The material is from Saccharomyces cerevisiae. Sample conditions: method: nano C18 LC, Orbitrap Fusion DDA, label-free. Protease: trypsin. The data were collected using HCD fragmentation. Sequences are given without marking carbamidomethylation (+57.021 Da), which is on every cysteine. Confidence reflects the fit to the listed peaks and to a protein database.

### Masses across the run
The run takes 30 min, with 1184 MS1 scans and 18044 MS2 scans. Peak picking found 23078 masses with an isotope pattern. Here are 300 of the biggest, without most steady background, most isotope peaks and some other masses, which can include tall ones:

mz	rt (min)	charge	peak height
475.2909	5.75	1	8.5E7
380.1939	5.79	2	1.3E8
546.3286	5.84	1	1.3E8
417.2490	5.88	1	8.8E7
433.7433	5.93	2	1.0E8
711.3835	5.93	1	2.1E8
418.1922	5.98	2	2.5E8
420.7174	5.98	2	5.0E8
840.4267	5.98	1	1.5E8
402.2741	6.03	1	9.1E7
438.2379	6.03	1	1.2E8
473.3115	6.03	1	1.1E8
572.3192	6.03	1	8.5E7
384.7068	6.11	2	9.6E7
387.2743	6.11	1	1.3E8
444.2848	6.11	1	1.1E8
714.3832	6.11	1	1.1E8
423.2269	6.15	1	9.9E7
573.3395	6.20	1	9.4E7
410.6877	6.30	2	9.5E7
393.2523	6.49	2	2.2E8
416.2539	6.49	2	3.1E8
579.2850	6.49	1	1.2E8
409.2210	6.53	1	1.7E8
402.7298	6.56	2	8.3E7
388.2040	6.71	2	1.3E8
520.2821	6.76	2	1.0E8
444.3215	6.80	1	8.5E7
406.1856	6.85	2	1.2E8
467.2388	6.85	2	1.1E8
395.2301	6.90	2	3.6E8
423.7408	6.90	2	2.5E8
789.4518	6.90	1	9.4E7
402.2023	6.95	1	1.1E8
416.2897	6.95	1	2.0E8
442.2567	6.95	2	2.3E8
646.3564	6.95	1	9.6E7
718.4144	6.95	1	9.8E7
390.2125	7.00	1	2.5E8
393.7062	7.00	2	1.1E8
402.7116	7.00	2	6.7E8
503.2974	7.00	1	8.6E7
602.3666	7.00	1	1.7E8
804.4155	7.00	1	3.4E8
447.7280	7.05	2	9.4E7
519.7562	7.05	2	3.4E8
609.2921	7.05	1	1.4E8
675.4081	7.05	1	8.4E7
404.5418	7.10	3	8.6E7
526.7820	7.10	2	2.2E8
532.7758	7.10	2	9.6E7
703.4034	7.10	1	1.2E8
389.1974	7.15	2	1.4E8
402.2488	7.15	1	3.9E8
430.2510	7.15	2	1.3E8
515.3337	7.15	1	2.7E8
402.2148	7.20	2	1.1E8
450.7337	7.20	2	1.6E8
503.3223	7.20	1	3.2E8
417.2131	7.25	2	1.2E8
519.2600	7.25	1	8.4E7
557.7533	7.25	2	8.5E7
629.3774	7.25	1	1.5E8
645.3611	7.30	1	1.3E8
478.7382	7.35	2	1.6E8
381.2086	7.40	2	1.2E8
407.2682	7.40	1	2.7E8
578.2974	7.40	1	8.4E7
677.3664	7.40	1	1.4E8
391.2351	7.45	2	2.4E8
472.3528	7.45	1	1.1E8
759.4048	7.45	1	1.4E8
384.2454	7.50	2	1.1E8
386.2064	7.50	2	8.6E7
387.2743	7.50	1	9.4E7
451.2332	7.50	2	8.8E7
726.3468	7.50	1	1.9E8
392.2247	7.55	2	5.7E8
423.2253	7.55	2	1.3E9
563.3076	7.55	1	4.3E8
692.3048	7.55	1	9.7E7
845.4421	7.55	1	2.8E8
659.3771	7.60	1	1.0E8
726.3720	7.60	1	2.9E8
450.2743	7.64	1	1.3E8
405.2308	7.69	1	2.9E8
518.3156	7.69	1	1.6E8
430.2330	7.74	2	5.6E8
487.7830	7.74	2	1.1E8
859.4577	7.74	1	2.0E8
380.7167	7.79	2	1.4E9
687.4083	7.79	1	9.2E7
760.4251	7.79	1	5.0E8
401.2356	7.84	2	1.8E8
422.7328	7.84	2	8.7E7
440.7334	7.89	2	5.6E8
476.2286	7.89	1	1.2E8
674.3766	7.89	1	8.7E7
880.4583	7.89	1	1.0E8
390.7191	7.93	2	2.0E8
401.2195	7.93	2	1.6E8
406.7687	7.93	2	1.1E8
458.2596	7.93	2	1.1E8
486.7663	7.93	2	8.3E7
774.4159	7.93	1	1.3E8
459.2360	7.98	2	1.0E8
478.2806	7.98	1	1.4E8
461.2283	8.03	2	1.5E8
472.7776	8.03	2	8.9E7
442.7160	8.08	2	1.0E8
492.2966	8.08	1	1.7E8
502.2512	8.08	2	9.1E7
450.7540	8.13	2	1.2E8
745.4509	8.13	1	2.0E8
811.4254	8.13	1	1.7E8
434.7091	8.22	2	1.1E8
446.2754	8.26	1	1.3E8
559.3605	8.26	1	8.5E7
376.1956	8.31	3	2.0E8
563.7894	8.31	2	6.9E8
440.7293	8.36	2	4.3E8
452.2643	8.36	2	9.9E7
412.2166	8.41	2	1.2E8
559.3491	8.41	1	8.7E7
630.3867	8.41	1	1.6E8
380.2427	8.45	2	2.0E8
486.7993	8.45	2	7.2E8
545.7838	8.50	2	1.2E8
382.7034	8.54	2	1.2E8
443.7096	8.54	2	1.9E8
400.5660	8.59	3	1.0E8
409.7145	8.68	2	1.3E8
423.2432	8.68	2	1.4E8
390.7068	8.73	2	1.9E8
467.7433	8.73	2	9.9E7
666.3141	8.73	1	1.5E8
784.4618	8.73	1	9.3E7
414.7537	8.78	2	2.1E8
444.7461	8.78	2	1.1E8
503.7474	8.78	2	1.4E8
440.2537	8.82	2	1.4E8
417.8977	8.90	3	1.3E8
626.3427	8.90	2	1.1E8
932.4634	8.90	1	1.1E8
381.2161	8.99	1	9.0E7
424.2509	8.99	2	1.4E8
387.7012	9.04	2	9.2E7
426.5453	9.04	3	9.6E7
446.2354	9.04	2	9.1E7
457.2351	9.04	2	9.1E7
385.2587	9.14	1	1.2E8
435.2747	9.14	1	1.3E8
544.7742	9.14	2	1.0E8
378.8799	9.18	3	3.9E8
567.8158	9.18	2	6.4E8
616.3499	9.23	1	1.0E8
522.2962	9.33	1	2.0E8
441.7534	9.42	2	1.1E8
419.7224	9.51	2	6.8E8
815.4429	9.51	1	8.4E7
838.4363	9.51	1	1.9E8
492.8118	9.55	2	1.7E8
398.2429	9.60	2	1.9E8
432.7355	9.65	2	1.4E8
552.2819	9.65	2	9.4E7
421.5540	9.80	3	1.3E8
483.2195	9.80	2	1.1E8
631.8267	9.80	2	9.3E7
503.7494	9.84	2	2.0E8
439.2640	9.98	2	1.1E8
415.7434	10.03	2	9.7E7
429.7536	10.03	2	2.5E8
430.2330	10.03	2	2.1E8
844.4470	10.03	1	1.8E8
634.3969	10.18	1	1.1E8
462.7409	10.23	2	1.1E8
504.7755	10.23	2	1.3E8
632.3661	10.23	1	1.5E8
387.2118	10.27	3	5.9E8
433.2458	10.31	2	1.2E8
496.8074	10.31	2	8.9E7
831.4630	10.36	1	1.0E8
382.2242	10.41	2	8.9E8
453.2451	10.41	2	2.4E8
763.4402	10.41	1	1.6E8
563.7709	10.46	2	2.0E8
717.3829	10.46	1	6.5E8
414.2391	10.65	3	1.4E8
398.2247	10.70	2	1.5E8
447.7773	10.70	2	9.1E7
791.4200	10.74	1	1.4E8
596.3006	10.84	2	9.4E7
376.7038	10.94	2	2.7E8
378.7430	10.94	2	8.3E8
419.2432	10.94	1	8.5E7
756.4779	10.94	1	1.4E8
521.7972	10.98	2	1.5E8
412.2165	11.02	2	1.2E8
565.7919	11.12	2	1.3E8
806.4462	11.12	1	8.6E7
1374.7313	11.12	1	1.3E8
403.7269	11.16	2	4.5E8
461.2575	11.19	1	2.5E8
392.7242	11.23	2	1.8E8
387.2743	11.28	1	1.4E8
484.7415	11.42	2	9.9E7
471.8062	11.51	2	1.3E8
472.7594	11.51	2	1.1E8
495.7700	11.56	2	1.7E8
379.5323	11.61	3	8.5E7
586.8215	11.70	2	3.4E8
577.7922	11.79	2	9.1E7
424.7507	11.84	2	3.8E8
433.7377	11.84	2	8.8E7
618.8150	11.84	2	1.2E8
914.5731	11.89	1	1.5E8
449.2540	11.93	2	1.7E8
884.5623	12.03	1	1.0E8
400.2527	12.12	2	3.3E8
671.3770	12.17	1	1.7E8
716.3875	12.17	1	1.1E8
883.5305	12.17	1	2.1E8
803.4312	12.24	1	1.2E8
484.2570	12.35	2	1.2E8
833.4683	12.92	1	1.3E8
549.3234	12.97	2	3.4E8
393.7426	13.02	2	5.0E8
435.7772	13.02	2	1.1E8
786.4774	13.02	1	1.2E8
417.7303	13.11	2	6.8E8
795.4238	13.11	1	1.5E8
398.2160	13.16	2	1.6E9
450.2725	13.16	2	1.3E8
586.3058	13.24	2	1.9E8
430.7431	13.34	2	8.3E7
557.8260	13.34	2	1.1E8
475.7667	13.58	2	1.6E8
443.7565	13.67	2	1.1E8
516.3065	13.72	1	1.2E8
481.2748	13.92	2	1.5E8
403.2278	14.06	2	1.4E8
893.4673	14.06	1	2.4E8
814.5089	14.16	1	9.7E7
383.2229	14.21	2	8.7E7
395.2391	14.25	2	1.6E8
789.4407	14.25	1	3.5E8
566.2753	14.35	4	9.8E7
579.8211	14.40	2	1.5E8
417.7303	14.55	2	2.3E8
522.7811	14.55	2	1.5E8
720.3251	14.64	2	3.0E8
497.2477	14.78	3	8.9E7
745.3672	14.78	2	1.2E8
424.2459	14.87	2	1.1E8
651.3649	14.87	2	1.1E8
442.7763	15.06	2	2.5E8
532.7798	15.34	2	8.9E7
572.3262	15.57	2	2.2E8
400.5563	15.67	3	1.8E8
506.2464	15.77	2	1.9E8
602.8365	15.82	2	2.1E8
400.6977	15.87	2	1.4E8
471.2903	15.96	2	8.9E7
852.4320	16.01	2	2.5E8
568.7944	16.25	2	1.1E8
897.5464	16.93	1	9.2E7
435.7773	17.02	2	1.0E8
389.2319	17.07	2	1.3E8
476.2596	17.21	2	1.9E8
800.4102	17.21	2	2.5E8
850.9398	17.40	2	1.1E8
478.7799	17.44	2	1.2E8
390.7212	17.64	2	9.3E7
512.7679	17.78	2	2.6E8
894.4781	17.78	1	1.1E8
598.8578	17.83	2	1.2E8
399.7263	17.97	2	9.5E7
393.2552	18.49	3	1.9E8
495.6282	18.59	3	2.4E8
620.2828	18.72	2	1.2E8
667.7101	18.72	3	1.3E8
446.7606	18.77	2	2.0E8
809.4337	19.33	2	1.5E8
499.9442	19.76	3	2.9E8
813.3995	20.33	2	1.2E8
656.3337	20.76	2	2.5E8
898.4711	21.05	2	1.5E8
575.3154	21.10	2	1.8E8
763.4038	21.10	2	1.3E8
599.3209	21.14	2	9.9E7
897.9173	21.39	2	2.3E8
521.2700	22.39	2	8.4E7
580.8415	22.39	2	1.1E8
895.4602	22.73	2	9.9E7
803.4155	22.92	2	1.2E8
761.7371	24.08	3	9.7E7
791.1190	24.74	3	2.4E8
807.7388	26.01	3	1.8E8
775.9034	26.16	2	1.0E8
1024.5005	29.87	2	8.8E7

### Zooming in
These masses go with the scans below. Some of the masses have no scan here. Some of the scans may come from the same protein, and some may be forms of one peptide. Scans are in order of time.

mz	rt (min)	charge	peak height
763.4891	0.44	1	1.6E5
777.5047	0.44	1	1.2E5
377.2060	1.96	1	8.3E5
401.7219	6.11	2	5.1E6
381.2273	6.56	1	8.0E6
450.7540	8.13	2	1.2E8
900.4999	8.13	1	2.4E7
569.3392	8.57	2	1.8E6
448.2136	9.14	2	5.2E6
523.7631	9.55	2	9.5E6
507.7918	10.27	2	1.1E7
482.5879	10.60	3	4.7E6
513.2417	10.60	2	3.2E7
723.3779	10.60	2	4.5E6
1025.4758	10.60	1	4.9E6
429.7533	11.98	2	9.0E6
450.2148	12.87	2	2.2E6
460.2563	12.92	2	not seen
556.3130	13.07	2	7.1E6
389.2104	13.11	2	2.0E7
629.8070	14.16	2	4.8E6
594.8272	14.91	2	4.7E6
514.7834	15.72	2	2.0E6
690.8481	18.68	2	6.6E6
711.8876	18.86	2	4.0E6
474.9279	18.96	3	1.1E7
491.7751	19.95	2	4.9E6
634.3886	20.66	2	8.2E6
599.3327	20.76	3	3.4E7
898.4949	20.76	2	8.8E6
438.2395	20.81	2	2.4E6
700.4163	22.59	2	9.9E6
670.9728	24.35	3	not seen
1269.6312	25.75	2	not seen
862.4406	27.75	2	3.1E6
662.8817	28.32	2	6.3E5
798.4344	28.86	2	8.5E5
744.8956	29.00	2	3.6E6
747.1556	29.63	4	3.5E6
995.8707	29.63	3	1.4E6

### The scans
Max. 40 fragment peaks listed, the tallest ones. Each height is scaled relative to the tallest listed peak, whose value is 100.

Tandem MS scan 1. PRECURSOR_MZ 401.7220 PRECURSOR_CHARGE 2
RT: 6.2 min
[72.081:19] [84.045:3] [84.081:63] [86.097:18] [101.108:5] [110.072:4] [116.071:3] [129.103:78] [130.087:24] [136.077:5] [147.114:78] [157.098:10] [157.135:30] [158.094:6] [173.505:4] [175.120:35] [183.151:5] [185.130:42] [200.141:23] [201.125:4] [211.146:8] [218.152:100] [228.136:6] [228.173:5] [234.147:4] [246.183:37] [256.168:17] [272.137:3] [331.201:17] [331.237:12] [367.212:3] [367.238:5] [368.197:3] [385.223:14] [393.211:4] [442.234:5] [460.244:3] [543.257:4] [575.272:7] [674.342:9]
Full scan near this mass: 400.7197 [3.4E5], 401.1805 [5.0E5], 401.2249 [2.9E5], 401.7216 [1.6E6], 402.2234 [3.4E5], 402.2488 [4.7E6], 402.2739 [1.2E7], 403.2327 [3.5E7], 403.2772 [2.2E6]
Candidates:
* KVDEPSK (0.99)
Source protein: Mannose-1-phosphate guanyltransferase (PSA1, P41940)
Labelled peaks: 72.081: imm V; 84.045: imm E-H2O; 84.081: imm K-NH3; 101.108: a1; 129.103: y1-H2O; 130.087: y1-NH3; 147.114: y1; 211.146: b2-NH3; 228.173: b2; 234.147: y2; 331.201: y3; 393.211: prec-NH3^2; 442.234: y4-H2O; 460.244: y4; 575.272: y5; 674.342: y6

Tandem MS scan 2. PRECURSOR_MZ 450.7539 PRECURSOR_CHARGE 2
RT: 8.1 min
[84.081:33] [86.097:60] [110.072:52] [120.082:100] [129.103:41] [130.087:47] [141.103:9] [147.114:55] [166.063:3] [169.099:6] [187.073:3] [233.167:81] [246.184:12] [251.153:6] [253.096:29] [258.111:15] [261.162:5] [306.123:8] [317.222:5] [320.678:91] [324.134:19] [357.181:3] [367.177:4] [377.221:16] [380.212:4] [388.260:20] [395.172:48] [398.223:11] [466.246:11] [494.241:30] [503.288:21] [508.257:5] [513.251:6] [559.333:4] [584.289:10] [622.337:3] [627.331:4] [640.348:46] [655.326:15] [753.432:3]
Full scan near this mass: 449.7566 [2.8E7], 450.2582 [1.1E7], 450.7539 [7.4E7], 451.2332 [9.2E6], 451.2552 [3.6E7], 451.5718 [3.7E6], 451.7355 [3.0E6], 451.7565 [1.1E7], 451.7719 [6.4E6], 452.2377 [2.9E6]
Candidates:
* FIHDAAVK (0.99)
Source protein: 5-methyltetrahydropteroyltriglutamate--homocysteine methyltransferase (MET6, P05694)
Labelled peaks: 84.081: imm K-NH3; 86.097: imm L/I; 110.072: imm H; 120.082: imm F; 129.103: y1-H2O; 130.087: y1-NH3; 147.114: y1; 187.073: int. DA; 233.167: a2; 246.184: y2; 251.153: int. IH; 253.096: int. HD; 258.111: int. DAA; 261.162: b2; 317.222: y3; 320.678: y6^2; 324.134: int. HDA; 357.181: int. DAAV; 377.221: y7^2; 380.212: b3-H2O; 388.260: y4; 395.172: int. HDAA; 398.223: b3; 503.288: y5; 513.251: b4; 584.289: b5; 622.337: y6-H2O; 627.331: a6; 640.348: y6; 655.326: b6; 753.432: y7

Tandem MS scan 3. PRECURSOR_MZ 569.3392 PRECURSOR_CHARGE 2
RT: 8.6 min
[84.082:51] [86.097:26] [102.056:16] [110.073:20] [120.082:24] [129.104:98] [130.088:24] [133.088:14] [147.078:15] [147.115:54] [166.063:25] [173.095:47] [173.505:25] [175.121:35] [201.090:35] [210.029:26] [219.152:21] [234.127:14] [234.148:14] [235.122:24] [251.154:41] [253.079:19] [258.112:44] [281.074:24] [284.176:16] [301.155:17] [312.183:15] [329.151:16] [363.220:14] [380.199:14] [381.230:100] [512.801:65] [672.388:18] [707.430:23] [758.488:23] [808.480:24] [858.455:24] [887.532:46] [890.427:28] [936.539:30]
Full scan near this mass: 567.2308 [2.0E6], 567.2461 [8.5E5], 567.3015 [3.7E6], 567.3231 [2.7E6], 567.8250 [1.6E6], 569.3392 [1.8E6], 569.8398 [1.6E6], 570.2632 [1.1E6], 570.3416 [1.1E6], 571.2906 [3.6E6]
Candidates:
* IHEGLAEIKK (0.90)
Source protein: Argininosuccinate lyase (ARG4, P04076)
Labelled peaks: 84.082: imm K-NH3; 86.097: imm L/I; 102.056: imm E; 110.073: imm H; 129.104: y1-H2O; 130.088: y1-NH3; 147.115: y1; 251.154: b2; 380.199: b3; 512.801: y9^2; 758.488: y7; 887.532: y8

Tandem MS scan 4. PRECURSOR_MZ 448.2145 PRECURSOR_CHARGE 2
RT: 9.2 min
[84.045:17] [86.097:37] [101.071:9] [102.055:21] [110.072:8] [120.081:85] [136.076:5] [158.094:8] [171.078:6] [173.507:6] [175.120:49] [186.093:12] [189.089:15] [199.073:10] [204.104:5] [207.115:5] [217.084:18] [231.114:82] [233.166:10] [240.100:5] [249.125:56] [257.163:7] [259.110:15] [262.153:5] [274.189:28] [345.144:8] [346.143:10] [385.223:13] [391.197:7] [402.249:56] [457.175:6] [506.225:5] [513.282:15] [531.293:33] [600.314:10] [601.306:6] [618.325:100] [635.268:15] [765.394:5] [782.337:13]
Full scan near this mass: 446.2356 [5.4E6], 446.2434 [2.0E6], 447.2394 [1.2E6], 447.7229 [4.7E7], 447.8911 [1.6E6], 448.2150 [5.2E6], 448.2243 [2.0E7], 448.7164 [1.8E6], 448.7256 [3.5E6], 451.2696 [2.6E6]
Candidates:
* IFEDESR (0.99)
Source protein: D-aminoacyl-tRNA deacylase (DTD1, Q07648)
Labelled peaks: 84.045: imm E-H2O; 86.097: imm L/I; 102.055: imm E; 120.081: imm F; 158.094: y1-NH3; 175.120: y1; 233.166: a2; 262.153: y2; 391.197: y3; 506.225: y4; 635.268: y5; 782.337: y6

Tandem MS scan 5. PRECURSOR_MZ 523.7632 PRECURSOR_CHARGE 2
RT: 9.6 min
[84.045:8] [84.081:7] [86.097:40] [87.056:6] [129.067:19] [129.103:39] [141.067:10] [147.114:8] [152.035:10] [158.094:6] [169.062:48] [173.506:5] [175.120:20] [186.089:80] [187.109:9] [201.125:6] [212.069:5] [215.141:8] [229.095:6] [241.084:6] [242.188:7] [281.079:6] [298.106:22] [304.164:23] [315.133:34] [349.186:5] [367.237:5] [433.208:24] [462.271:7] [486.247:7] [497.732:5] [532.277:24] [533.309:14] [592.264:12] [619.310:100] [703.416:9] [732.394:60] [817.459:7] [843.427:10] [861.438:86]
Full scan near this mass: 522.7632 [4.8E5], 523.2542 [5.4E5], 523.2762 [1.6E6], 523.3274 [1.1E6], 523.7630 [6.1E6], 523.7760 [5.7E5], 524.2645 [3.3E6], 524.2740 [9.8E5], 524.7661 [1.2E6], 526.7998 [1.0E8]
Candidates:
* GQELSVEER (0.99)
Source protein: Protein BMH1 (BMH1, P29311) (or a close relative)
Labelled peaks: 84.045: imm E-H2O; 86.097: imm L/I; 158.094: a2; 169.062: b2-NH3; 175.120: y1; 186.089: b2; 187.109: int. SV; 201.125: int. LS; 298.106: b3-NH3; 304.164: y2; 315.133: b3; 433.208: y3; 486.247: y8-H2O^2; 532.277: y4; 619.310: y5; 732.394: y6; 843.427: y7-H2O; 861.438: y7

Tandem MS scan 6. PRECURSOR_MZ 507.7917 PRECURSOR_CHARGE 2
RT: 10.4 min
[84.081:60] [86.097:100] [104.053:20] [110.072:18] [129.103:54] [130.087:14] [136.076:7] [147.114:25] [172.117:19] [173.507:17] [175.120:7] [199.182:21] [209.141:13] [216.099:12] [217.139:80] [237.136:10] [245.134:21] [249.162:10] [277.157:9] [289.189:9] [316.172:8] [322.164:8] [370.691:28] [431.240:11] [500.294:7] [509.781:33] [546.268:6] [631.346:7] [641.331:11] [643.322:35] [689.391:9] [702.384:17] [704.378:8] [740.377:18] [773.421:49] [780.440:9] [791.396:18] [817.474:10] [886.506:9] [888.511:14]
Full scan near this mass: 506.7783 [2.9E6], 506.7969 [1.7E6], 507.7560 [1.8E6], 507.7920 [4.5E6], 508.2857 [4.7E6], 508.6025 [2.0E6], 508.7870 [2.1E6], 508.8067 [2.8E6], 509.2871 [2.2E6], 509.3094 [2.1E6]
Candidates:
* QNLRDQIK (0.90)
Source protein: DNA repair and recombination protein RAD26 (RAD26, P40352)
Labelled peaks: 84.081: imm K-NH3; 86.097: imm L/I; 129.103: y1-H2O; 130.087: y1-NH3; 147.114: y1; 886.506: y7

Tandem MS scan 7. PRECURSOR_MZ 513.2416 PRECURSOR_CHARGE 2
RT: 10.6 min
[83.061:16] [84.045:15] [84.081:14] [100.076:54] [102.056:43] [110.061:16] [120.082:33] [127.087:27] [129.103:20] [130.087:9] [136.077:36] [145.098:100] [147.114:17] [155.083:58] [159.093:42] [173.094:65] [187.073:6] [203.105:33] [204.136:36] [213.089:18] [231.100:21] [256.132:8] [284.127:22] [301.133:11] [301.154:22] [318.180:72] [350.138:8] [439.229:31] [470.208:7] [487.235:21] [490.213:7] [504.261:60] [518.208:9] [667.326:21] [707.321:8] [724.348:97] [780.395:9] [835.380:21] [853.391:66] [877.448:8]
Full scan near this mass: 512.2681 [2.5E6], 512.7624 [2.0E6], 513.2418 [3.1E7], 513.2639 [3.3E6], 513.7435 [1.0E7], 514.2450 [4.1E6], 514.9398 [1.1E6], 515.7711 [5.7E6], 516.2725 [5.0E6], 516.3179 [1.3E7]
Candidates:
* ATEGYWNGK (0.99)
Source protein: 5-methyltetrahydropteroyltriglutamate--homocysteine methyltransferase (MET6, P05694)
Labelled peaks: 84.045: imm E-H2O; 84.081: imm K-NH3; 102.056: imm E; 129.103: y1-H2O; 130.087: y1-NH3; 136.077: imm Y; 145.098: a2; 147.114: y1; 155.083: b2-H2O; 159.093: imm W; 173.094: b2; 187.073: int. EG; 203.105: int. TE-CO; 204.136: y2; 213.089: int. TE-H2O; 231.100: int. TE; 284.127: b3-H2O; 301.133: int. WN; 301.154: y3-NH3; 318.180: y3; 350.138: int. EGY; 487.235: y4-NH3; 504.261: y4; 667.326: y5; 707.321: y6-NH3; 724.348: y6; 835.380: y7-H2O; 853.391: y7

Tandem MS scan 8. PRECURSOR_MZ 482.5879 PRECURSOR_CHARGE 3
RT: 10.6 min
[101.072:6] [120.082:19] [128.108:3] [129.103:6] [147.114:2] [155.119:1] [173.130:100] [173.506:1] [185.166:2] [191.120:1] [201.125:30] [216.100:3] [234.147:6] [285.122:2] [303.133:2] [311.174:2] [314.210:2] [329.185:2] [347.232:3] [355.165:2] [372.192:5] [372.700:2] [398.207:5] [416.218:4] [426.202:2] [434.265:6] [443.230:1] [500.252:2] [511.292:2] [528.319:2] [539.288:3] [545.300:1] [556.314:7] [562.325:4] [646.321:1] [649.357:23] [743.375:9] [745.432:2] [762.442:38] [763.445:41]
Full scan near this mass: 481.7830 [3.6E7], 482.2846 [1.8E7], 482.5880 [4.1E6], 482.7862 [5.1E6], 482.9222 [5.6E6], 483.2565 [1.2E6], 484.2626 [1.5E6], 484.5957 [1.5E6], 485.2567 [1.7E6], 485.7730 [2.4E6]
Candidates:
* KEANLFPEQQNK (0.99)
Source protein: Large ribosomal subunit protein eL6A (RPL6A, Q02326)
Labelled peaks: 101.072: imm Q; 120.082: imm F; 129.103: y1-H2O; 147.114: y1; 311.174: b3-H2O; 329.185: b3; 372.192: y6^2; 426.202: b4-NH3; 443.230: b4; 500.252: y4-NH3; 528.319: a5; 539.288: b5-NH3; 556.314: b5; 646.321: y5; 743.375: y6

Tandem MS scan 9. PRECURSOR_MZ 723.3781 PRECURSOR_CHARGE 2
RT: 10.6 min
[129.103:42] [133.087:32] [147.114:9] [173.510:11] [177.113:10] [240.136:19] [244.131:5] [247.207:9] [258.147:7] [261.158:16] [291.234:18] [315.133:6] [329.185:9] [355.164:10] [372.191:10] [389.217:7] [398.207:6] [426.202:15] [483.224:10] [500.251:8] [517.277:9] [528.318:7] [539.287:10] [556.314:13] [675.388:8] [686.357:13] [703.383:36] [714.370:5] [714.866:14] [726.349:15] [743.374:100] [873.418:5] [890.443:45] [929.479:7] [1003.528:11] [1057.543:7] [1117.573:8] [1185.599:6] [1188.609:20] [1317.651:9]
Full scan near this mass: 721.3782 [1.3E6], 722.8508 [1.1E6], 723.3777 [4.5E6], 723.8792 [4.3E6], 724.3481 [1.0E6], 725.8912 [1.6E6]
The same neutral mass as scan 8, in a different charge state and at about the same time. The peaks in common include scan 8's b3, b5, y1, y6 and y6^2.
Candidates:
* KEANLFPEQQNK (0.99)
Source protein: Large ribosomal subunit protein eL6A (RPL6A, Q02326)
Labelled peaks: 129.103: y1-H2O; 147.114: y1; 240.136: b2-H2O; 244.131: y2-NH3; 258.147: b2; 261.158: y2; 315.133: int. EAN; 329.185: b3; 355.164: int. PEQ; 372.191: y6^2; 389.217: y3; 426.202: b4-NH3; 483.224: int. PEQQ; 500.251: y4-NH3; 517.277: y4; 528.318: a5; 539.287: b5-NH3; 556.314: b5; 675.388: a6; 686.357: b6-NH3; 703.383: b6; 714.370: prec-H2O^2; 714.866: prec-NH3^2; 726.349: y6-NH3; 743.374: y6; 873.418: y7-NH3; 890.443: y7; 929.479: b8; 1003.528: y8; 1057.543: b9; 1117.573: y9; 1185.599: b10; 1188.609: y10; 1317.651: y11

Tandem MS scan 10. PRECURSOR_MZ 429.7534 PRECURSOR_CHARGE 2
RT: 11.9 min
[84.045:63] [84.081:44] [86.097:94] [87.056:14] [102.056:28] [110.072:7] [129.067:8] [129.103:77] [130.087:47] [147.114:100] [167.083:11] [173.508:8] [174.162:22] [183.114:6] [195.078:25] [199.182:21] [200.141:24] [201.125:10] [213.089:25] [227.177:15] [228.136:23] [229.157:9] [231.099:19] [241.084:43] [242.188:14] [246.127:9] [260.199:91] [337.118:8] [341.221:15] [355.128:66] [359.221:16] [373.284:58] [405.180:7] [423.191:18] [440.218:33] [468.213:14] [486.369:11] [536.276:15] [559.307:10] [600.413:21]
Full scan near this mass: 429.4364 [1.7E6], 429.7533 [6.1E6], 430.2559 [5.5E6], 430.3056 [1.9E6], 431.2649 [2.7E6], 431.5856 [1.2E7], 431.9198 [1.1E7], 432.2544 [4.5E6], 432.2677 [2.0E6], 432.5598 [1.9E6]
Candidates:
* EENIILK (0.99)
Source protein: Acetyl-CoA carboxylase (ACC1, Q00955)
Labelled peaks: 84.045: imm E-H2O; 84.081: imm K-NH3; 86.097: imm L/I; 87.056: imm N; 102.056: a1; 129.103: y1-H2O; 130.087: y1-NH3; 147.114: y1; 199.182: int. II-CO; 200.141: int. NI-CO; 227.177: int. II; 228.136: int. NI; 231.099: a2; 241.084: b2-H2O; 242.188: y2-H2O; 260.199: y2; 341.221: int. NII; 355.128: b3-H2O; 373.284: y3; 468.213: b4-H2O; 486.369: y4; 600.413: y5

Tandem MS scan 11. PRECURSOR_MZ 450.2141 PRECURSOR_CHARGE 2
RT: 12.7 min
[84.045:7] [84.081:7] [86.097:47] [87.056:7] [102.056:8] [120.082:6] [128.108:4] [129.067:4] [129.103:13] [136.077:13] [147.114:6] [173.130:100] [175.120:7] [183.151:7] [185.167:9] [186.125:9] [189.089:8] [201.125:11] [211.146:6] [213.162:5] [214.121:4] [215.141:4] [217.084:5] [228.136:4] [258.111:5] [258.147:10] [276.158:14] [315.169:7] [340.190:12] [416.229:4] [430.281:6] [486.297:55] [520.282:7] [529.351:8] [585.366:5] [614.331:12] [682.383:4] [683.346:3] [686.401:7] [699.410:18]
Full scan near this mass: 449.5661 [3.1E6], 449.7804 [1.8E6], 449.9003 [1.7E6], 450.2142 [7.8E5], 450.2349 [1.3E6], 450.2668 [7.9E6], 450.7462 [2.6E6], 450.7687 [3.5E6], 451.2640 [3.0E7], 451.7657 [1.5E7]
Candidates:
* SEYPFEK (0.95)
Source protein: Autophagy-related protein 8 (ATG8, P38182)
Labelled peaks: 84.045: imm E-H2O; 84.081: imm K-NH3; 102.056: imm E; 120.082: imm F; 129.103: y1-H2O; 136.077: imm Y; 147.114: y1; 189.089: a2; 217.084: b2; 258.147: y2-H2O; 276.158: y2; 520.282: y4; 683.346: y5

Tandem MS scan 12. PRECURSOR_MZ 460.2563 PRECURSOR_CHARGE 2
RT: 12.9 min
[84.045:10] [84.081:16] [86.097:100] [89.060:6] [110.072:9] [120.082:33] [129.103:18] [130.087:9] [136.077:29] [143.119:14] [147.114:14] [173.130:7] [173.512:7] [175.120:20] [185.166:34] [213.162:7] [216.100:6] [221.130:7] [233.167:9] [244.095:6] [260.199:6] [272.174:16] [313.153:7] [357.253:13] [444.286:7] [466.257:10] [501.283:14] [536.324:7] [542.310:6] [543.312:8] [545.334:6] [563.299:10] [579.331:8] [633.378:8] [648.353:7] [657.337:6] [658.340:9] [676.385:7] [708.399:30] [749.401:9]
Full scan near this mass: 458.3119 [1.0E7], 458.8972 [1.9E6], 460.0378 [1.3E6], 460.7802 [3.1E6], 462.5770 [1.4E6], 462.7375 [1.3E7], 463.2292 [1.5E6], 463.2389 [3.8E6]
Candidates:
* GLTFTQPR (0.99)
Source protein: BEM1-interacting protein 2 (BOI2, P39969)
Labelled peaks: 84.045: imm Q-NH3; 86.097: imm L/I; 120.082: imm F; 143.119: a2; 175.120: y1; 272.174: y2; 501.283: y4; 648.353: y5; 749.401: y6

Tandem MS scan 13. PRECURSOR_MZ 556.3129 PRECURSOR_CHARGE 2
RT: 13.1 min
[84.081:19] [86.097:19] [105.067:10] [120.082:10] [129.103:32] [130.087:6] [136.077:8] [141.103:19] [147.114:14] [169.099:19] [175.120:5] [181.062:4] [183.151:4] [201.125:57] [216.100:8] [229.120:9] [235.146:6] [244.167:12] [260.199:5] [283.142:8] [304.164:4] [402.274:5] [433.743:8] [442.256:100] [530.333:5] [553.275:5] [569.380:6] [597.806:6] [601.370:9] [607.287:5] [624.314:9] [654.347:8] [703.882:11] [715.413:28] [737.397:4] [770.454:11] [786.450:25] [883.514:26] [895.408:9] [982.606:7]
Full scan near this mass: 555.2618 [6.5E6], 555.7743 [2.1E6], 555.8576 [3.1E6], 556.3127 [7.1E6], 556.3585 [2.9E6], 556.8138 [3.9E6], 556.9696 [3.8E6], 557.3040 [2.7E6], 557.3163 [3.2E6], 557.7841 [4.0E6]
Candidates:
* DLPANAQAAIK (0.99)
Source protein: 5-methyltetrahydropteroyltriglutamate--homocysteine methyltransferase (MET6, P05694)
Labelled peaks: 84.081: imm K-NH3; 86.097: imm L/I; 129.103: y1-H2O; 130.087: y1-NH3; 141.103: int. PA-CO; 147.114: y1; 169.099: int. PA; 201.125: a2; 229.120: b2; 260.199: y2; 283.142: int. PAN; 402.274: y4; 433.743: y9-NH3^2; 442.256: y9^2; 530.333: y5; 553.275: int. PANAQA; 601.370: y6; 715.413: y7; 786.450: y8; 883.514: y9

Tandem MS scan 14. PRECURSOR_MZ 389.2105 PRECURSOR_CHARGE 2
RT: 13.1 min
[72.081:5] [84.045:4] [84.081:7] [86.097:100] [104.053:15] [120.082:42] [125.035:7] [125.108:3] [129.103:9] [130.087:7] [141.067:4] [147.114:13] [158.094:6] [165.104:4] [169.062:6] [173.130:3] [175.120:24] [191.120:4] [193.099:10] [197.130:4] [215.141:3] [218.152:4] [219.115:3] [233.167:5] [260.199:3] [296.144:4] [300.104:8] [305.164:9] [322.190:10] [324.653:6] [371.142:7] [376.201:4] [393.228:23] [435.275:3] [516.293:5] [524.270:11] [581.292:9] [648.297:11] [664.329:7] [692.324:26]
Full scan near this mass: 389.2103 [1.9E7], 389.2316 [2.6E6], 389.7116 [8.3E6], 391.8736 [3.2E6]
Candidates: no peptide assigned

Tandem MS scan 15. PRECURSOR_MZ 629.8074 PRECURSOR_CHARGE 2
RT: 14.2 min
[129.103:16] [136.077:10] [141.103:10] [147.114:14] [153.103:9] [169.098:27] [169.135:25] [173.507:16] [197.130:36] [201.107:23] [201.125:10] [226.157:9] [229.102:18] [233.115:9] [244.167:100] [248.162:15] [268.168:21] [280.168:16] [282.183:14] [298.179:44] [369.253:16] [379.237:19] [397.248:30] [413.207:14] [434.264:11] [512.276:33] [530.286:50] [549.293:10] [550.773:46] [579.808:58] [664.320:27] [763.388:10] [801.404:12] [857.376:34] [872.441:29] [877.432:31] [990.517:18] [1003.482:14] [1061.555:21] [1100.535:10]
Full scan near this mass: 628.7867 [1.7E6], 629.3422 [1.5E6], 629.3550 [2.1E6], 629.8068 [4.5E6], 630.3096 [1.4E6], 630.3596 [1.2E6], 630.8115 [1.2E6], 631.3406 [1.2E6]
Candidates:
* GTPMAEELADPK (0.99)
Source protein: Biotin synthase, mitochondrial (BIO2, P32451)
Labelled peaks: 129.103: y1-H2O; 147.114: y1; 226.157: y2-H2O; 244.167: y2; 413.207: y4-NH3; 550.773: y10^2; 801.404: y7; 872.441: y8; 1003.482: y9; 1100.535: y10

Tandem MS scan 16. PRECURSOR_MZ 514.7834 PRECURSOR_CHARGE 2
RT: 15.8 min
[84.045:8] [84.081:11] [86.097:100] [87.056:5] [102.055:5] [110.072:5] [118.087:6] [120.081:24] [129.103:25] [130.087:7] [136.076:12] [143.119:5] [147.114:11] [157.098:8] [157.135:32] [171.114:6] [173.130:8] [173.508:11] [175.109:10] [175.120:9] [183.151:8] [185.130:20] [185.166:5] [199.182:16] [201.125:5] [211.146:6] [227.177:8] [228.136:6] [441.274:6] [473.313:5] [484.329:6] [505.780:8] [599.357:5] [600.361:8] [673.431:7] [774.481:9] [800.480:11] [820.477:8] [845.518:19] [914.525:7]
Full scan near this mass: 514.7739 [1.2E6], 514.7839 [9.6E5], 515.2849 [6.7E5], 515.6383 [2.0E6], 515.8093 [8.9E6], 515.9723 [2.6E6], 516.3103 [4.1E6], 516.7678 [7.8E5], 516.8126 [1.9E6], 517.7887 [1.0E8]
Candidates:
* QFRPPVEGV (0.30)
Source protein: ADP-ribose pyrophosphatase (YSA1, Q01976), if the peptide is right
Labelled peaks: 84.045: imm E-H2O; 102.055: imm E; 118.087: y1; 120.081: imm F; 157.098: y2-H2O; 175.109: y2; 505.780: prec-H2O^2

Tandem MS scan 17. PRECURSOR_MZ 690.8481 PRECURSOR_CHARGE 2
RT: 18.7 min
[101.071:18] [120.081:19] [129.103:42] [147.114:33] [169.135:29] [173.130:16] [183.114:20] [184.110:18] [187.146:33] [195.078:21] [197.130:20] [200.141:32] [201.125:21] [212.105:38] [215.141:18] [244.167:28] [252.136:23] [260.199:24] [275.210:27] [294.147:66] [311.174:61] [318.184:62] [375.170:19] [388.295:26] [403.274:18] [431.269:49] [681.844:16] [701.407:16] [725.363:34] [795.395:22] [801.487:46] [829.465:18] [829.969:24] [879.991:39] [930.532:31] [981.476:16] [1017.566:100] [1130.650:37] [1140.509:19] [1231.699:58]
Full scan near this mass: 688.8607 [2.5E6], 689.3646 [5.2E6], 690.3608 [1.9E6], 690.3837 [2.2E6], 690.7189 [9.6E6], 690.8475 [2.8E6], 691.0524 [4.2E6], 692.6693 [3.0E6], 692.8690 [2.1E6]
Candidates:
* QVATWIEENYK (0.90)
Source protein: Acetyl-CoA carboxylase (ACC1, Q00955)
Labelled peaks: 101.071: a1; 129.103: y1-H2O; 147.114: y1; 200.141: a2; 681.844: prec-H2O^2; 795.395: y6; 981.476: y7

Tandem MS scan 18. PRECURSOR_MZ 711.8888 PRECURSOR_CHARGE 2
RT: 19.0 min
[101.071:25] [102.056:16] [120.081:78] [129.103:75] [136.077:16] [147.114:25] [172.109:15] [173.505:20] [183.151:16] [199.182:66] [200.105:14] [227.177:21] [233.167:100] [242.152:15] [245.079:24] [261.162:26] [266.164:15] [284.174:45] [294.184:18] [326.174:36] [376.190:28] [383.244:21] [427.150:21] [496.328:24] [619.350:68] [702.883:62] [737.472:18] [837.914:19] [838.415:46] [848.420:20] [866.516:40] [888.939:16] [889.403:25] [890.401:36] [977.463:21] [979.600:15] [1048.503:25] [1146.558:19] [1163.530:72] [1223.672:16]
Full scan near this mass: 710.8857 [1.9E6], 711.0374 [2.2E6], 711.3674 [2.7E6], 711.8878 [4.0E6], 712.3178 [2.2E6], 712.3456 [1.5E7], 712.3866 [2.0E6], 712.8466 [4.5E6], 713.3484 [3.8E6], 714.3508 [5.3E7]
Candidates:
* QADEIEQILVHK (0.99)
Source protein: Actin-related protein 2/3 complex subunit 4 (ARC19, P33204)
Labelled peaks: 101.071: a1; 102.056: imm E; 129.103: y1-H2O; 147.114: y1; 172.109: a2; 200.105: b2; 266.164: y2-H2O; 284.174: y2; 383.244: y3; 427.150: b4-NH3; 496.328: y4; 702.883: prec-H2O^2; 737.472: y6; 866.516: y7; 979.600: y8; 1223.672: y10
Likely also present: FLDAENDPEVFK (2+), giving 261.162: b2; 294.184: y2; 376.190: b3; 619.350: y5; 848.420: y7; 977.463: y8; 1048.503: y9; 1163.530: y10

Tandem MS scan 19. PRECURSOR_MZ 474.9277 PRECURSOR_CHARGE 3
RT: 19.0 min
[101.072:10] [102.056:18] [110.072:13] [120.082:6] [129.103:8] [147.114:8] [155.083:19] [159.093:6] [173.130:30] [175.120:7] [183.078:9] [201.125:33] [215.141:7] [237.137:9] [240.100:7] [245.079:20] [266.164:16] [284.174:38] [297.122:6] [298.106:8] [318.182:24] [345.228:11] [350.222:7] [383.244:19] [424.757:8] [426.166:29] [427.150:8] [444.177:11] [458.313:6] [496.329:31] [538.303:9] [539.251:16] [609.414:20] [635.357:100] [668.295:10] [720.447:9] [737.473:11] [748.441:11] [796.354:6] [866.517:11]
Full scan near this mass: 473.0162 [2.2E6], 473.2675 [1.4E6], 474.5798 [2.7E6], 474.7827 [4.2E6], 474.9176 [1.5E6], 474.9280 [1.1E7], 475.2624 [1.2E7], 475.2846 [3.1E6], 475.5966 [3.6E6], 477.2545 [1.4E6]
Same neutral mass as scan 18, at another charge and at about the same time. Shared peaks include that scan's y1, y2, y3, y4, y6 and y7.
Candidates:
* QADEIEQILVHK (0.99)
Source protein: Actin-related protein 2/3 complex subunit 4 (ARC19, P33204)
Labelled peaks: 101.072: a1; 102.056: imm E; 110.072: imm H; 129.103: y1-H2O; 147.114: y1; 183.078: b2-NH3; 237.137: int. VH; 245.079: int. DE; 266.164: y2-H2O; 284.174: y2; 297.122: b3-H2O; 298.106: b3-NH3; 350.222: int. LVH; 383.244: y3; 424.757: y7-H2O^2; 426.166: b4-H2O; 427.150: b4-NH3; 444.177: b4; 496.329: y4; 539.251: b5-H2O; 609.414: y5; 668.295: b6-H2O; 720.447: y6-NH3; 737.473: y6; 796.354: b7-H2O; 866.517: y7

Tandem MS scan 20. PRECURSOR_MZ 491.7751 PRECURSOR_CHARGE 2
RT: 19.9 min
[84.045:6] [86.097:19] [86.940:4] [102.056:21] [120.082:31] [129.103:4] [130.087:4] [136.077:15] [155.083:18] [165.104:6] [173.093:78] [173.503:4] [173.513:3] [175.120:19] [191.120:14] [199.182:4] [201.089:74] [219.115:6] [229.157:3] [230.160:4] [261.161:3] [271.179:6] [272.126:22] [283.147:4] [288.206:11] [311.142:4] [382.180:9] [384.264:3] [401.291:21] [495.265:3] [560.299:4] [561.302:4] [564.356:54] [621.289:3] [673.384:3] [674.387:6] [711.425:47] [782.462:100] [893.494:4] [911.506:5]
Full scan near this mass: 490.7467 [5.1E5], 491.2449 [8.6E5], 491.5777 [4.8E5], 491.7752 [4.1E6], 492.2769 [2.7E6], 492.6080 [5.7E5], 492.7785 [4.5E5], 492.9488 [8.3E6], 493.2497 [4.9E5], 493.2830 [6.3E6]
Candidates:
* AEAFYILR (0.99)
Source protein: Actin-related protein 2/3 complex subunit 4 (ARC19, P33204)
Labelled peaks: 84.045: imm E-H2O; 86.097: imm L/I; 102.056: imm E; 120.082: imm F; 136.077: imm Y; 173.093: a2; 175.120: y1; 191.120: int. AF-CO; 201.089: b2; 219.115: int. AF; 271.179: y2-NH3; 272.126: b3; 283.147: int. FY-CO; 288.206: y2; 311.142: int. FY; 382.180: int. AFY; 384.264: y3-NH3; 401.291: y3; 495.265: int. AFYI; 564.356: y4; 711.425: y5; 782.462: y6; 893.494: y7-H2O; 911.506: y7

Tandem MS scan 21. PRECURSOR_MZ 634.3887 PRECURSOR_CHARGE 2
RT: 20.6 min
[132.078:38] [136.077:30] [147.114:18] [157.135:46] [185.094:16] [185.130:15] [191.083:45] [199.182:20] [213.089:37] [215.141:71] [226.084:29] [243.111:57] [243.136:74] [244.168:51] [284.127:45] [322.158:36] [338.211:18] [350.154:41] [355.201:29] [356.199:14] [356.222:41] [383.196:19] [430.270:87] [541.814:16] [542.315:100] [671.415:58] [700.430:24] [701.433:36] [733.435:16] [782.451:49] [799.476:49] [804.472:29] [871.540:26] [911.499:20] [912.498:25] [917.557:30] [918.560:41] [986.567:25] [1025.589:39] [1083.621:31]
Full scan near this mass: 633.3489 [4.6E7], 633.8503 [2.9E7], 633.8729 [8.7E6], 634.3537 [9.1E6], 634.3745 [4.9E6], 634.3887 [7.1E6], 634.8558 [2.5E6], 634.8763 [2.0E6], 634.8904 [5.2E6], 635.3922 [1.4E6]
Candidates:
* EILIQGALPSVK (0.99)
Source protein: Acetyl-CoA carboxylase (ACC1, Q00955)
Labelled peaks: 147.114: y1; 215.141: a2; 243.136: b2; 338.211: b3-H2O; 356.222: b3; 430.270: y4; 671.415: y7; 782.451: y8-NH3; 799.476: y8; 917.557: b9-H2O

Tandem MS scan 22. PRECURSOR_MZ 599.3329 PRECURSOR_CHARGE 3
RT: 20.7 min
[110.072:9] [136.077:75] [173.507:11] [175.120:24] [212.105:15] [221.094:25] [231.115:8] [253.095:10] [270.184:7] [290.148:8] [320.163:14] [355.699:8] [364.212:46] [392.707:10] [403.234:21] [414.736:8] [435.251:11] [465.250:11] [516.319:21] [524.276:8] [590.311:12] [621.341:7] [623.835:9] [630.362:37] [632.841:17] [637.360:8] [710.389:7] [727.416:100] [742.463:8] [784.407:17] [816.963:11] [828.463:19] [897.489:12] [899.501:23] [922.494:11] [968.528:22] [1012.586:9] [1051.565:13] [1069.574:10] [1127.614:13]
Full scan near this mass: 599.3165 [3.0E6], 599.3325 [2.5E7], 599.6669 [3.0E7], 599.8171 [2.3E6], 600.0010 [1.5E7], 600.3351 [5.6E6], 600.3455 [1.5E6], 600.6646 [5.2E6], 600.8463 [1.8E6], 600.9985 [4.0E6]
Candidates:
* YGVIVHDIATPNLIDR (0.99)
Source protein: Mannose-1-phosphate guanyltransferase (PSA1, P41940)
Labelled peaks: 110.072: imm H; 136.077: imm Y; 175.120: y1; 212.105: int. PN; 221.094: b2; 253.095: int. HD; 270.184: int. GVI; 290.148: y2; 320.163: b3; 355.699: y6-NH3^2; 364.212: y6^2; 392.707: b7^2; 403.234: y3; 414.736: y7^2; 465.250: int. IVHD; 516.319: y4; 623.835: y11-H2O^2; 630.362: y5; 632.841: y11^2; 710.389: y6-NH3; 727.416: y6; 784.407: b7; 816.963: y15^2; 828.463: y7; 897.489: b8; 899.501: y8; 968.528: b9; 1012.586: y9; 1051.565: b10-H2O; 1069.574: b10; 1127.614: y10

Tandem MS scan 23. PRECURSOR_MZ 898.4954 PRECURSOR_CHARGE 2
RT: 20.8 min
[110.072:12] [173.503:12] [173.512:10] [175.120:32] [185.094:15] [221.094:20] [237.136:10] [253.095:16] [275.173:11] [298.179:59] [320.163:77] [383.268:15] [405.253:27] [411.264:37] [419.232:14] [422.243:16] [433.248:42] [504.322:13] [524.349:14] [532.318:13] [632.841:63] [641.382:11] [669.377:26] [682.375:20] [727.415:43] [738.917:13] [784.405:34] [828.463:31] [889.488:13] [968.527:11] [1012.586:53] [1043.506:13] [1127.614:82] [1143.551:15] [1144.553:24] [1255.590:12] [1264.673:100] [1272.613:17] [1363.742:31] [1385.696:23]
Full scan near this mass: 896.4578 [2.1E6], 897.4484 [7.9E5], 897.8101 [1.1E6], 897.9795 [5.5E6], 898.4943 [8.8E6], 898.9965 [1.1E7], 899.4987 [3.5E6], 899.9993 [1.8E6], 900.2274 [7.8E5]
Same neutral mass as scan 22, in a different charge state and at about the same time. The peaks in common include that scan's b7, b9, y1, y6, y7, y9, y10 and y11^2.
Candidates:
* YGVIVHDIATPNLIDR (0.99)
Source protein: Mannose-1-phosphate guanyltransferase (PSA1, P41940)
Labelled peaks: 110.072: imm H; 175.120: y1; 221.094: b2; 237.136: int. VH; 253.095: int. HD; 320.163: b3; 405.253: a4; 433.248: b4; 504.322: a5; 532.318: b5; 632.841: y11^2; 641.382: a6; 669.377: b6; 682.375: y12^2; 727.415: y6; 738.917: y13^2; 784.405: b7; 828.463: y7; 889.488: prec-H2O^2; 968.527: b9; 1012.586: y9; 1127.614: y10; 1264.673: y11; 1363.742: y12

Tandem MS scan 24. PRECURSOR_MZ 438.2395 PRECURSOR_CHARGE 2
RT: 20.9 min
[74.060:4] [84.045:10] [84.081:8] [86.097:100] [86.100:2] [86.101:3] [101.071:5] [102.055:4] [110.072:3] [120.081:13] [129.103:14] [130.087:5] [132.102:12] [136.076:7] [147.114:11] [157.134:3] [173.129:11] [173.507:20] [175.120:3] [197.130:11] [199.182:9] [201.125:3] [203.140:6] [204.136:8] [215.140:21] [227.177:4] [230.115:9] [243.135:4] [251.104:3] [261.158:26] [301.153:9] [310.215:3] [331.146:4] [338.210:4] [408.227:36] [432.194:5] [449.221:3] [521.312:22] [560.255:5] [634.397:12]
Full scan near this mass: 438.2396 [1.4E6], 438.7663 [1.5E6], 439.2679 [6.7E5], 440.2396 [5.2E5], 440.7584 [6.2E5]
Candidates:
* TQAMQLAL (0.85)
Source protein: 5-methyltetrahydropteroyltriglutamate--homocysteine methyltransferase (MET6, P05694)
Labelled peaks: 74.060: a1; 84.045: imm Q-NH3; 86.097: imm L/I; 101.071: imm Q; 132.102: y1; 203.140: y2; 230.115: b2; 301.153: b3; 331.146: int. QAM; 432.194: b4; 560.255: b5

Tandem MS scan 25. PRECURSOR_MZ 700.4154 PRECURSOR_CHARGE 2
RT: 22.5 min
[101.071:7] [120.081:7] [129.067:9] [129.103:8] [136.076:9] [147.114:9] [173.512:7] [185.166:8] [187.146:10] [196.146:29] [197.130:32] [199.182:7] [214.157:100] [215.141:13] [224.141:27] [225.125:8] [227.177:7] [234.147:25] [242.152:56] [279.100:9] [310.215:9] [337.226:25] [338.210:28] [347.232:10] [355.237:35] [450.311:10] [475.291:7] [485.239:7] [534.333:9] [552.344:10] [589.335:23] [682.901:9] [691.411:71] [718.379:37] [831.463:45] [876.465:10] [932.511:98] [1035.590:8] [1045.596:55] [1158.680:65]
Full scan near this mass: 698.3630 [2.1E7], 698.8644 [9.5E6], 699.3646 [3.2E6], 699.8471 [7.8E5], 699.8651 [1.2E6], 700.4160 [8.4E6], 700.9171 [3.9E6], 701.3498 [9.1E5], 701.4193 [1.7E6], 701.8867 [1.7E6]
Candidates:
* QILLTLENQISK (0.99)
Source protein: Riboflavin synthase (RIB5, P38145)
Labelled peaks: 101.071: a1; 129.103: y1-H2O; 147.114: y1; 187.146: int. LT-CO; 197.130: int. LT-H2O; 199.182: int. IL-CO; 214.157: a2; 215.141: int. LT; 224.141: b2-H2O; 225.125: b2-NH3; 227.177: int. IL; 234.147: y2; 242.152: b2; 337.226: b3-H2O; 338.210: b3-NH3; 347.232: y3; 355.237: b3; 450.311: b4-H2O; 475.291: y4; 485.239: int. LENQ; 552.344: b5-NH3; 589.335: y5; 691.411: prec-H2O^2; 718.379: y6; 831.463: y7; 932.511: y8; 1035.590: b9-H2O; 1045.596: y9; 1158.680: y10

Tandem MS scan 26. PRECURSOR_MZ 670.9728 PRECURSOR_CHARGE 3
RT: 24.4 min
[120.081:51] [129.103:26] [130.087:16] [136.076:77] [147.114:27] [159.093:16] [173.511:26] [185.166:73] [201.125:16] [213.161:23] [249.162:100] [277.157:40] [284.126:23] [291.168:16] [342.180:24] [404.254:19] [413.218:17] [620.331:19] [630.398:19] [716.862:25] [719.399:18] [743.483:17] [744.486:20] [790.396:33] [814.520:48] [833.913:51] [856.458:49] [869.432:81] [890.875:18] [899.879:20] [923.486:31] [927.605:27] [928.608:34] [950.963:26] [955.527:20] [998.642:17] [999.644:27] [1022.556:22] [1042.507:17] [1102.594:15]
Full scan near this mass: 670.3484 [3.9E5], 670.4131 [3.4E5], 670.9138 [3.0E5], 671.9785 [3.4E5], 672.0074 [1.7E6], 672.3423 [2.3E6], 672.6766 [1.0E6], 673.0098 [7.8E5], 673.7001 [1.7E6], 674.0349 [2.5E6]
Candidates:
* LVEEDDMHTFNEWFAK (0.60)
Source protein: eIF-2-alpha kinase activator GCN1 (GCN1, P33892), if the peptide is right
Labelled peaks: 120.081: imm F; 129.103: y1-H2O; 130.087: y1-NH3; 147.114: y1; 159.093: imm W; 185.166: a2; 201.125: y2-NH3; 213.161: b2; 890.875: y14-H2O^2; 899.879: y14^2; 1042.507: y8

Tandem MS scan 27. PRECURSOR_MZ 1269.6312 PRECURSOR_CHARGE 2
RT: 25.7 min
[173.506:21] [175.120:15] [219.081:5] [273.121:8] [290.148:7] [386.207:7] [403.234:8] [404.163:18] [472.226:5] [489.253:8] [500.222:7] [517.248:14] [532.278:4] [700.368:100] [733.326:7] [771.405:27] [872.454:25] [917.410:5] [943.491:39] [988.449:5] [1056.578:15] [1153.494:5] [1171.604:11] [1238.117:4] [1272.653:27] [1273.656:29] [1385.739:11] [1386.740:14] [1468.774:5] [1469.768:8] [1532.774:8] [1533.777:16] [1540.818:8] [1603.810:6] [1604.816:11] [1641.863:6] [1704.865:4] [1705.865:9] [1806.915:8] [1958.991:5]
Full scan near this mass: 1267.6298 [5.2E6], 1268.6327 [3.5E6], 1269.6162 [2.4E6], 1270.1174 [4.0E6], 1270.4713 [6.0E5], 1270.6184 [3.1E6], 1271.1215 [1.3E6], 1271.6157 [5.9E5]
Candidates:
* MSANISETTAMITDIANAPAEIDR as its M+3 isotope (0.85)
Source protein: Pyruvate decarboxylase isozyme 2 (PDC5, P16467)
Labelled peaks: 175.120: y1; 219.081: b2; 273.121: y2-NH3; 290.148: y2; 386.207: y3-NH3; 403.234: y3; 404.163: b4; 489.253: a5; 500.222: b5-NH3; 517.248: b5; 532.278: y4; 700.368: y6; 733.326: b7; 771.405: y7; 917.410: b9-H2O; 988.449: b10-H2O

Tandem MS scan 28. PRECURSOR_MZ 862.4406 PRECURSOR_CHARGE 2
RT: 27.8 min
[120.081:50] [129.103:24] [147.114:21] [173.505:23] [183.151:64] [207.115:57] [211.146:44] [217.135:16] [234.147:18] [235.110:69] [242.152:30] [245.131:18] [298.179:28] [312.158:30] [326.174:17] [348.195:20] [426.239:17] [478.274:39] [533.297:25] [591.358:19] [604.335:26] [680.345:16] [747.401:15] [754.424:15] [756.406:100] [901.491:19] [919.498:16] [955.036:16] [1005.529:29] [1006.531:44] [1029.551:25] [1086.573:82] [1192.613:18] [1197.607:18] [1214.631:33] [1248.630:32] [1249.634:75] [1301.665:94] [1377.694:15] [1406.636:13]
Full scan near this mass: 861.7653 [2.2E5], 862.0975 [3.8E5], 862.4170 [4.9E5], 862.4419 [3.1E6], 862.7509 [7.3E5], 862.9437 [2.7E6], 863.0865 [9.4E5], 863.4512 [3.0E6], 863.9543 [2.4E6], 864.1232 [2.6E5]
Candidates:
* SFLQGWSNSLAGELSK (0.99)
Source protein: Very-long-chain 3-oxoacyl-CoA reductase (IFA38, P38286)
Labelled peaks: 120.081: imm F; 129.103: y1-H2O; 147.114: y1; 207.115: a2; 234.147: y2; 235.110: b2; 242.152: int. LAG; 348.195: b3; 533.297: y5; 604.335: y6; 1005.529: y10; 1248.630: y12

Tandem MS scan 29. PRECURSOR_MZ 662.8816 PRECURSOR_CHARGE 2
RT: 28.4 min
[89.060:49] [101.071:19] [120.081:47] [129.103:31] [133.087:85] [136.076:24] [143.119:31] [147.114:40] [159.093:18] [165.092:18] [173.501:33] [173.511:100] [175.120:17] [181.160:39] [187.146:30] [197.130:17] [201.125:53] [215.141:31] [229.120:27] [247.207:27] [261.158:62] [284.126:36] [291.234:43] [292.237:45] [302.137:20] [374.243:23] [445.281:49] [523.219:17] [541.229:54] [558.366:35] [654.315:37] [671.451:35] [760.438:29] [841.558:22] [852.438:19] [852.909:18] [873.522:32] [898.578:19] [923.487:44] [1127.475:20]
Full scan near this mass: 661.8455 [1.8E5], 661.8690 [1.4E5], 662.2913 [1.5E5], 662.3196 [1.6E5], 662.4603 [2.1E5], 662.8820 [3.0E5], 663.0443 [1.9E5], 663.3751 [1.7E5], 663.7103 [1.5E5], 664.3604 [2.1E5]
Candidates:
* (pyro)-QLSDGGLLIAIGGK (0.99)
Source protein: Acetyl-CoA carboxylase (ACC1, Q00955)
Labelled peaks: 101.071: imm Q; 129.103: y1-H2O; 147.114: y1; 197.130: a2; 261.158: y3; 374.243: y4; 445.281: y5; 523.219: b6-H2O; 541.229: b6; 558.366: y6; 654.315: b7; 671.451: y7; 841.558: y9; 898.578: y10

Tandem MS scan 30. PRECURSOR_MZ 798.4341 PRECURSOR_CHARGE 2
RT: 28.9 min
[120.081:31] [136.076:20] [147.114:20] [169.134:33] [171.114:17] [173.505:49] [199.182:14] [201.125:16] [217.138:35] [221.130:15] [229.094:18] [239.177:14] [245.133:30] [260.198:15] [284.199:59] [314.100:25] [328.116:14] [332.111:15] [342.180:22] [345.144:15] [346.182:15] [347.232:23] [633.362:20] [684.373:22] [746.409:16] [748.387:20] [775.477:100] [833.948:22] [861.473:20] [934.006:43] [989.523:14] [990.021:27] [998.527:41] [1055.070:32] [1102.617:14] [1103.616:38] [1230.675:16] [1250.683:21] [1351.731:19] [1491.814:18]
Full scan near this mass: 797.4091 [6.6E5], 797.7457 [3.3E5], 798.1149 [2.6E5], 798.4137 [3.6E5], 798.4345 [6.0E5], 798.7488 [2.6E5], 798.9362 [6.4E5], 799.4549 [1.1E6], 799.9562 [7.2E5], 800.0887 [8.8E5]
Candidates:
* LMTFDNVPFAISLK (0.99)
Source protein: Pro-apoptotic serine protease NMA111 (NMA111, P53920)
Labelled peaks: 120.081: imm F; 147.114: y1; 217.138: a2; 245.133: b2; 260.198: y2; 346.182: b3; 347.232: y3; 775.477: y7; 1103.616: y10; 1250.683: y11; 1351.731: y12

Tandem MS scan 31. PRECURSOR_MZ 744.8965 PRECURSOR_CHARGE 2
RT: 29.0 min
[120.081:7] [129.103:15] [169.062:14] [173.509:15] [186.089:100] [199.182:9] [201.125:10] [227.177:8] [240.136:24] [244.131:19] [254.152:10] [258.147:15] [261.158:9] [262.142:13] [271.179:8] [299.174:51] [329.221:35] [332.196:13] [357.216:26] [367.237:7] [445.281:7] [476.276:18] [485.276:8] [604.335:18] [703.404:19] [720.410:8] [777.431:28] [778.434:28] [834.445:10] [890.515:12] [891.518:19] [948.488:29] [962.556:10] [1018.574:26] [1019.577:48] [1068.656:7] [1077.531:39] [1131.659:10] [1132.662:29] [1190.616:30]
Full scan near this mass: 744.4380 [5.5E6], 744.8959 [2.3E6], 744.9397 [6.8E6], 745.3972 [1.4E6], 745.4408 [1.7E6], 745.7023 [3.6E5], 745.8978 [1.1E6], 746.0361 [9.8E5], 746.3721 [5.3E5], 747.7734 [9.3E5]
Candidates:
* ANILENMVQTLDK (0.99)
Source protein: Coatomer subunit beta (SEC26, P41810)
Labelled peaks: 129.103: y1-H2O; 169.062: b2-NH3; 186.089: b2; 199.182: int. IL-CO; 227.177: int. IL; 244.131: y2-H2O; 262.142: y2; 271.179: a3; 299.174: b3; 357.216: y3-H2O; 476.276: y4; 604.335: y5; 703.404: y6; 834.445: y7; 948.488: y8; 1077.531: y9; 1190.616: y10

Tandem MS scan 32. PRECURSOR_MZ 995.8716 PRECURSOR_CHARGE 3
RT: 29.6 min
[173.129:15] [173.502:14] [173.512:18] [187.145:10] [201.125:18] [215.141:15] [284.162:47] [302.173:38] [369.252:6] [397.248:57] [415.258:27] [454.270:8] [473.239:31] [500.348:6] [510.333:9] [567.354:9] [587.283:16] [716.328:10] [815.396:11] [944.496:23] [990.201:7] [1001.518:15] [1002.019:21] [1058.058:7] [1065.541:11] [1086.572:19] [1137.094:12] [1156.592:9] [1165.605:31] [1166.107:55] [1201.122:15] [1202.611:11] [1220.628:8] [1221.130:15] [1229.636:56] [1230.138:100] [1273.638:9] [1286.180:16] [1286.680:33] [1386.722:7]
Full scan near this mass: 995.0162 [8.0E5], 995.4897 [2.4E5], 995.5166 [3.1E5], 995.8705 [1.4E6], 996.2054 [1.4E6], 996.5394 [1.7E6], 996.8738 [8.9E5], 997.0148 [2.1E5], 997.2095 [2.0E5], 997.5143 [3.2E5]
Candidates:
* SITLLGAGTGINPLYQLAHHIVENPNDK (0.99)
Source protein: NADH-cytochrome b5 reductase 2 (MCR1, P36060)
Labelled peaks: 173.129: a2; 187.145: int. IT-CO; 201.125: b2; 215.141: int. IT; 284.162: b3-H2O; 302.173: b3; 397.248: b4-H2O; 415.258: b4; 473.239: y4; 510.333: b5-H2O; 567.354: b6-H2O; 587.283: y5; 716.328: y6; 815.396: y7; 944.496: y16^2; 990.201: prec-NH3^3; 1001.518: y17^2; 1002.019: y17^2 isotope; 1058.058: y18^2; 1065.541: y9; 1086.572: y19^2; 1137.094: y20^2; 1156.592: y21-H2O^2; 1165.605: y21^2; 1166.107: y21^2 isotope; 1201.122: y22^2; 1202.611: y10; 1220.628: y23-H2O^2; 1221.130: y23-NH3^2; 1229.636: y23^2; 1230.138: y23^2 isotope; 1273.638: y11; 1286.180: y24^2; 1286.680: y24^2 isotope; 1386.722: y12

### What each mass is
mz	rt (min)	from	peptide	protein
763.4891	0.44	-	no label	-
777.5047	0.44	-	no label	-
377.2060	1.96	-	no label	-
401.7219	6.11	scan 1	KVDEPSK	PSA1
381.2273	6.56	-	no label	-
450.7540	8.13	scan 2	FIHDAAVK	MET6
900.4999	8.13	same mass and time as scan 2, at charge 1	FIHDAAVK	MET6
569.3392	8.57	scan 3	IHEGLAEIKK	ARG4
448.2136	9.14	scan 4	IFEDESR	DTD1
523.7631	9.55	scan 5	GQELSVEER	BMH1 (or a close relative)
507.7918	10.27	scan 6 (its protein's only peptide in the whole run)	QNLRDQIK	RAD26 (rests on one peptide)
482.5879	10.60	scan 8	KEANLFPEQQNK	RPL6A
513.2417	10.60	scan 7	ATEGYWNGK	MET6
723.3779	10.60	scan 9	KEANLFPEQQNK	RPL6A
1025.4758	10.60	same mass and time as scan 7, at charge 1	ATEGYWNGK	MET6
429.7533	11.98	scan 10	EENIILK	ACC1
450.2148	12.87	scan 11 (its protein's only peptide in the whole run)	SEYPFEK	ATG8 (rests on one peptide)
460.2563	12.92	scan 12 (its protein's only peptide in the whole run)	GLTFTQPR	BOI2 (rests on one peptide)
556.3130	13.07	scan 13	DLPANAQAAIK	MET6
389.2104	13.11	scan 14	no label	-
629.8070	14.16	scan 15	GTPMAEELADPK	BIO2
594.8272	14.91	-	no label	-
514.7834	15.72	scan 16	QFRPPVEGV (only a guess)	YSA1, if the peptide is right
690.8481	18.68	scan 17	QVATWIEENYK	ACC1
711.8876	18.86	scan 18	QADEIEQILVHK	ARC19
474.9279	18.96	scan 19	QADEIEQILVHK	ARC19
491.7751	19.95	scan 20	AEAFYILR	ARC19
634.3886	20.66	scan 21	EILIQGALPSVK	ACC1
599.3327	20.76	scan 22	YGVIVHDIATPNLIDR	PSA1
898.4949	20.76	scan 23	YGVIVHDIATPNLIDR	PSA1
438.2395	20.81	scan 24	TQAMQLAL	MET6
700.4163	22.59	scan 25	QILLTLENQISK	RIB5
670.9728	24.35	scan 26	LVEEDDMHTFNEWFAK (uncertain)	GCN1, if the peptide is right
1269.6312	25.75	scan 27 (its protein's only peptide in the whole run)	MSANISETTAMITDIANAPAEIDR as its M+3 isotope	PDC5 (rests on one peptide)
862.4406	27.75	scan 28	SFLQGWSNSLAGELSK	IFA38
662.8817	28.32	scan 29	(pyro)-QLSDGGLLIAIGGK	ACC1
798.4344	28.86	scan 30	LMTFDNVPFAISLK	NMA111
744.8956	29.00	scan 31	ANILENMVQTLDK	SEC26
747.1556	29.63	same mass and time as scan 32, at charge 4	SITLLGAGTGINPLYQLAHHIVENPNDK	MCR1
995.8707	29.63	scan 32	SITLLGAGTGINPLYQLAHHIVENPNDK	MCR1

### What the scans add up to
- Scans 1, 22 and 23: 2 peptides of Mannose-1-phosphate guanyltransferase (PSA1, P41940). These scans cover residues 137-159 of its 361 residues.
- Scans 2, 7, 13 and 24: 4 peptides of 5-methyltetrahydropteroyltriglutamate--homocysteine methyltransferase (MET6, P05694). These scans cover residues 21-29, 222-232, 399-406 and 585-592 of its 767 residues.
- Scans 10, 17, 21 and 29: 4 peptides of Acetyl-CoA carboxylase (ACC1, Q00955). These scans cover residues 657-670, 947-953, 1027-1038 and 2170-2180 of its 2233 residues.
- Scans 18, 19 and 20: 2 peptides of Actin-related protein 2/3 complex subunit 4 (ARC19, P33204). These scans cover residues 79-90 and 99-106 of its 171 residues.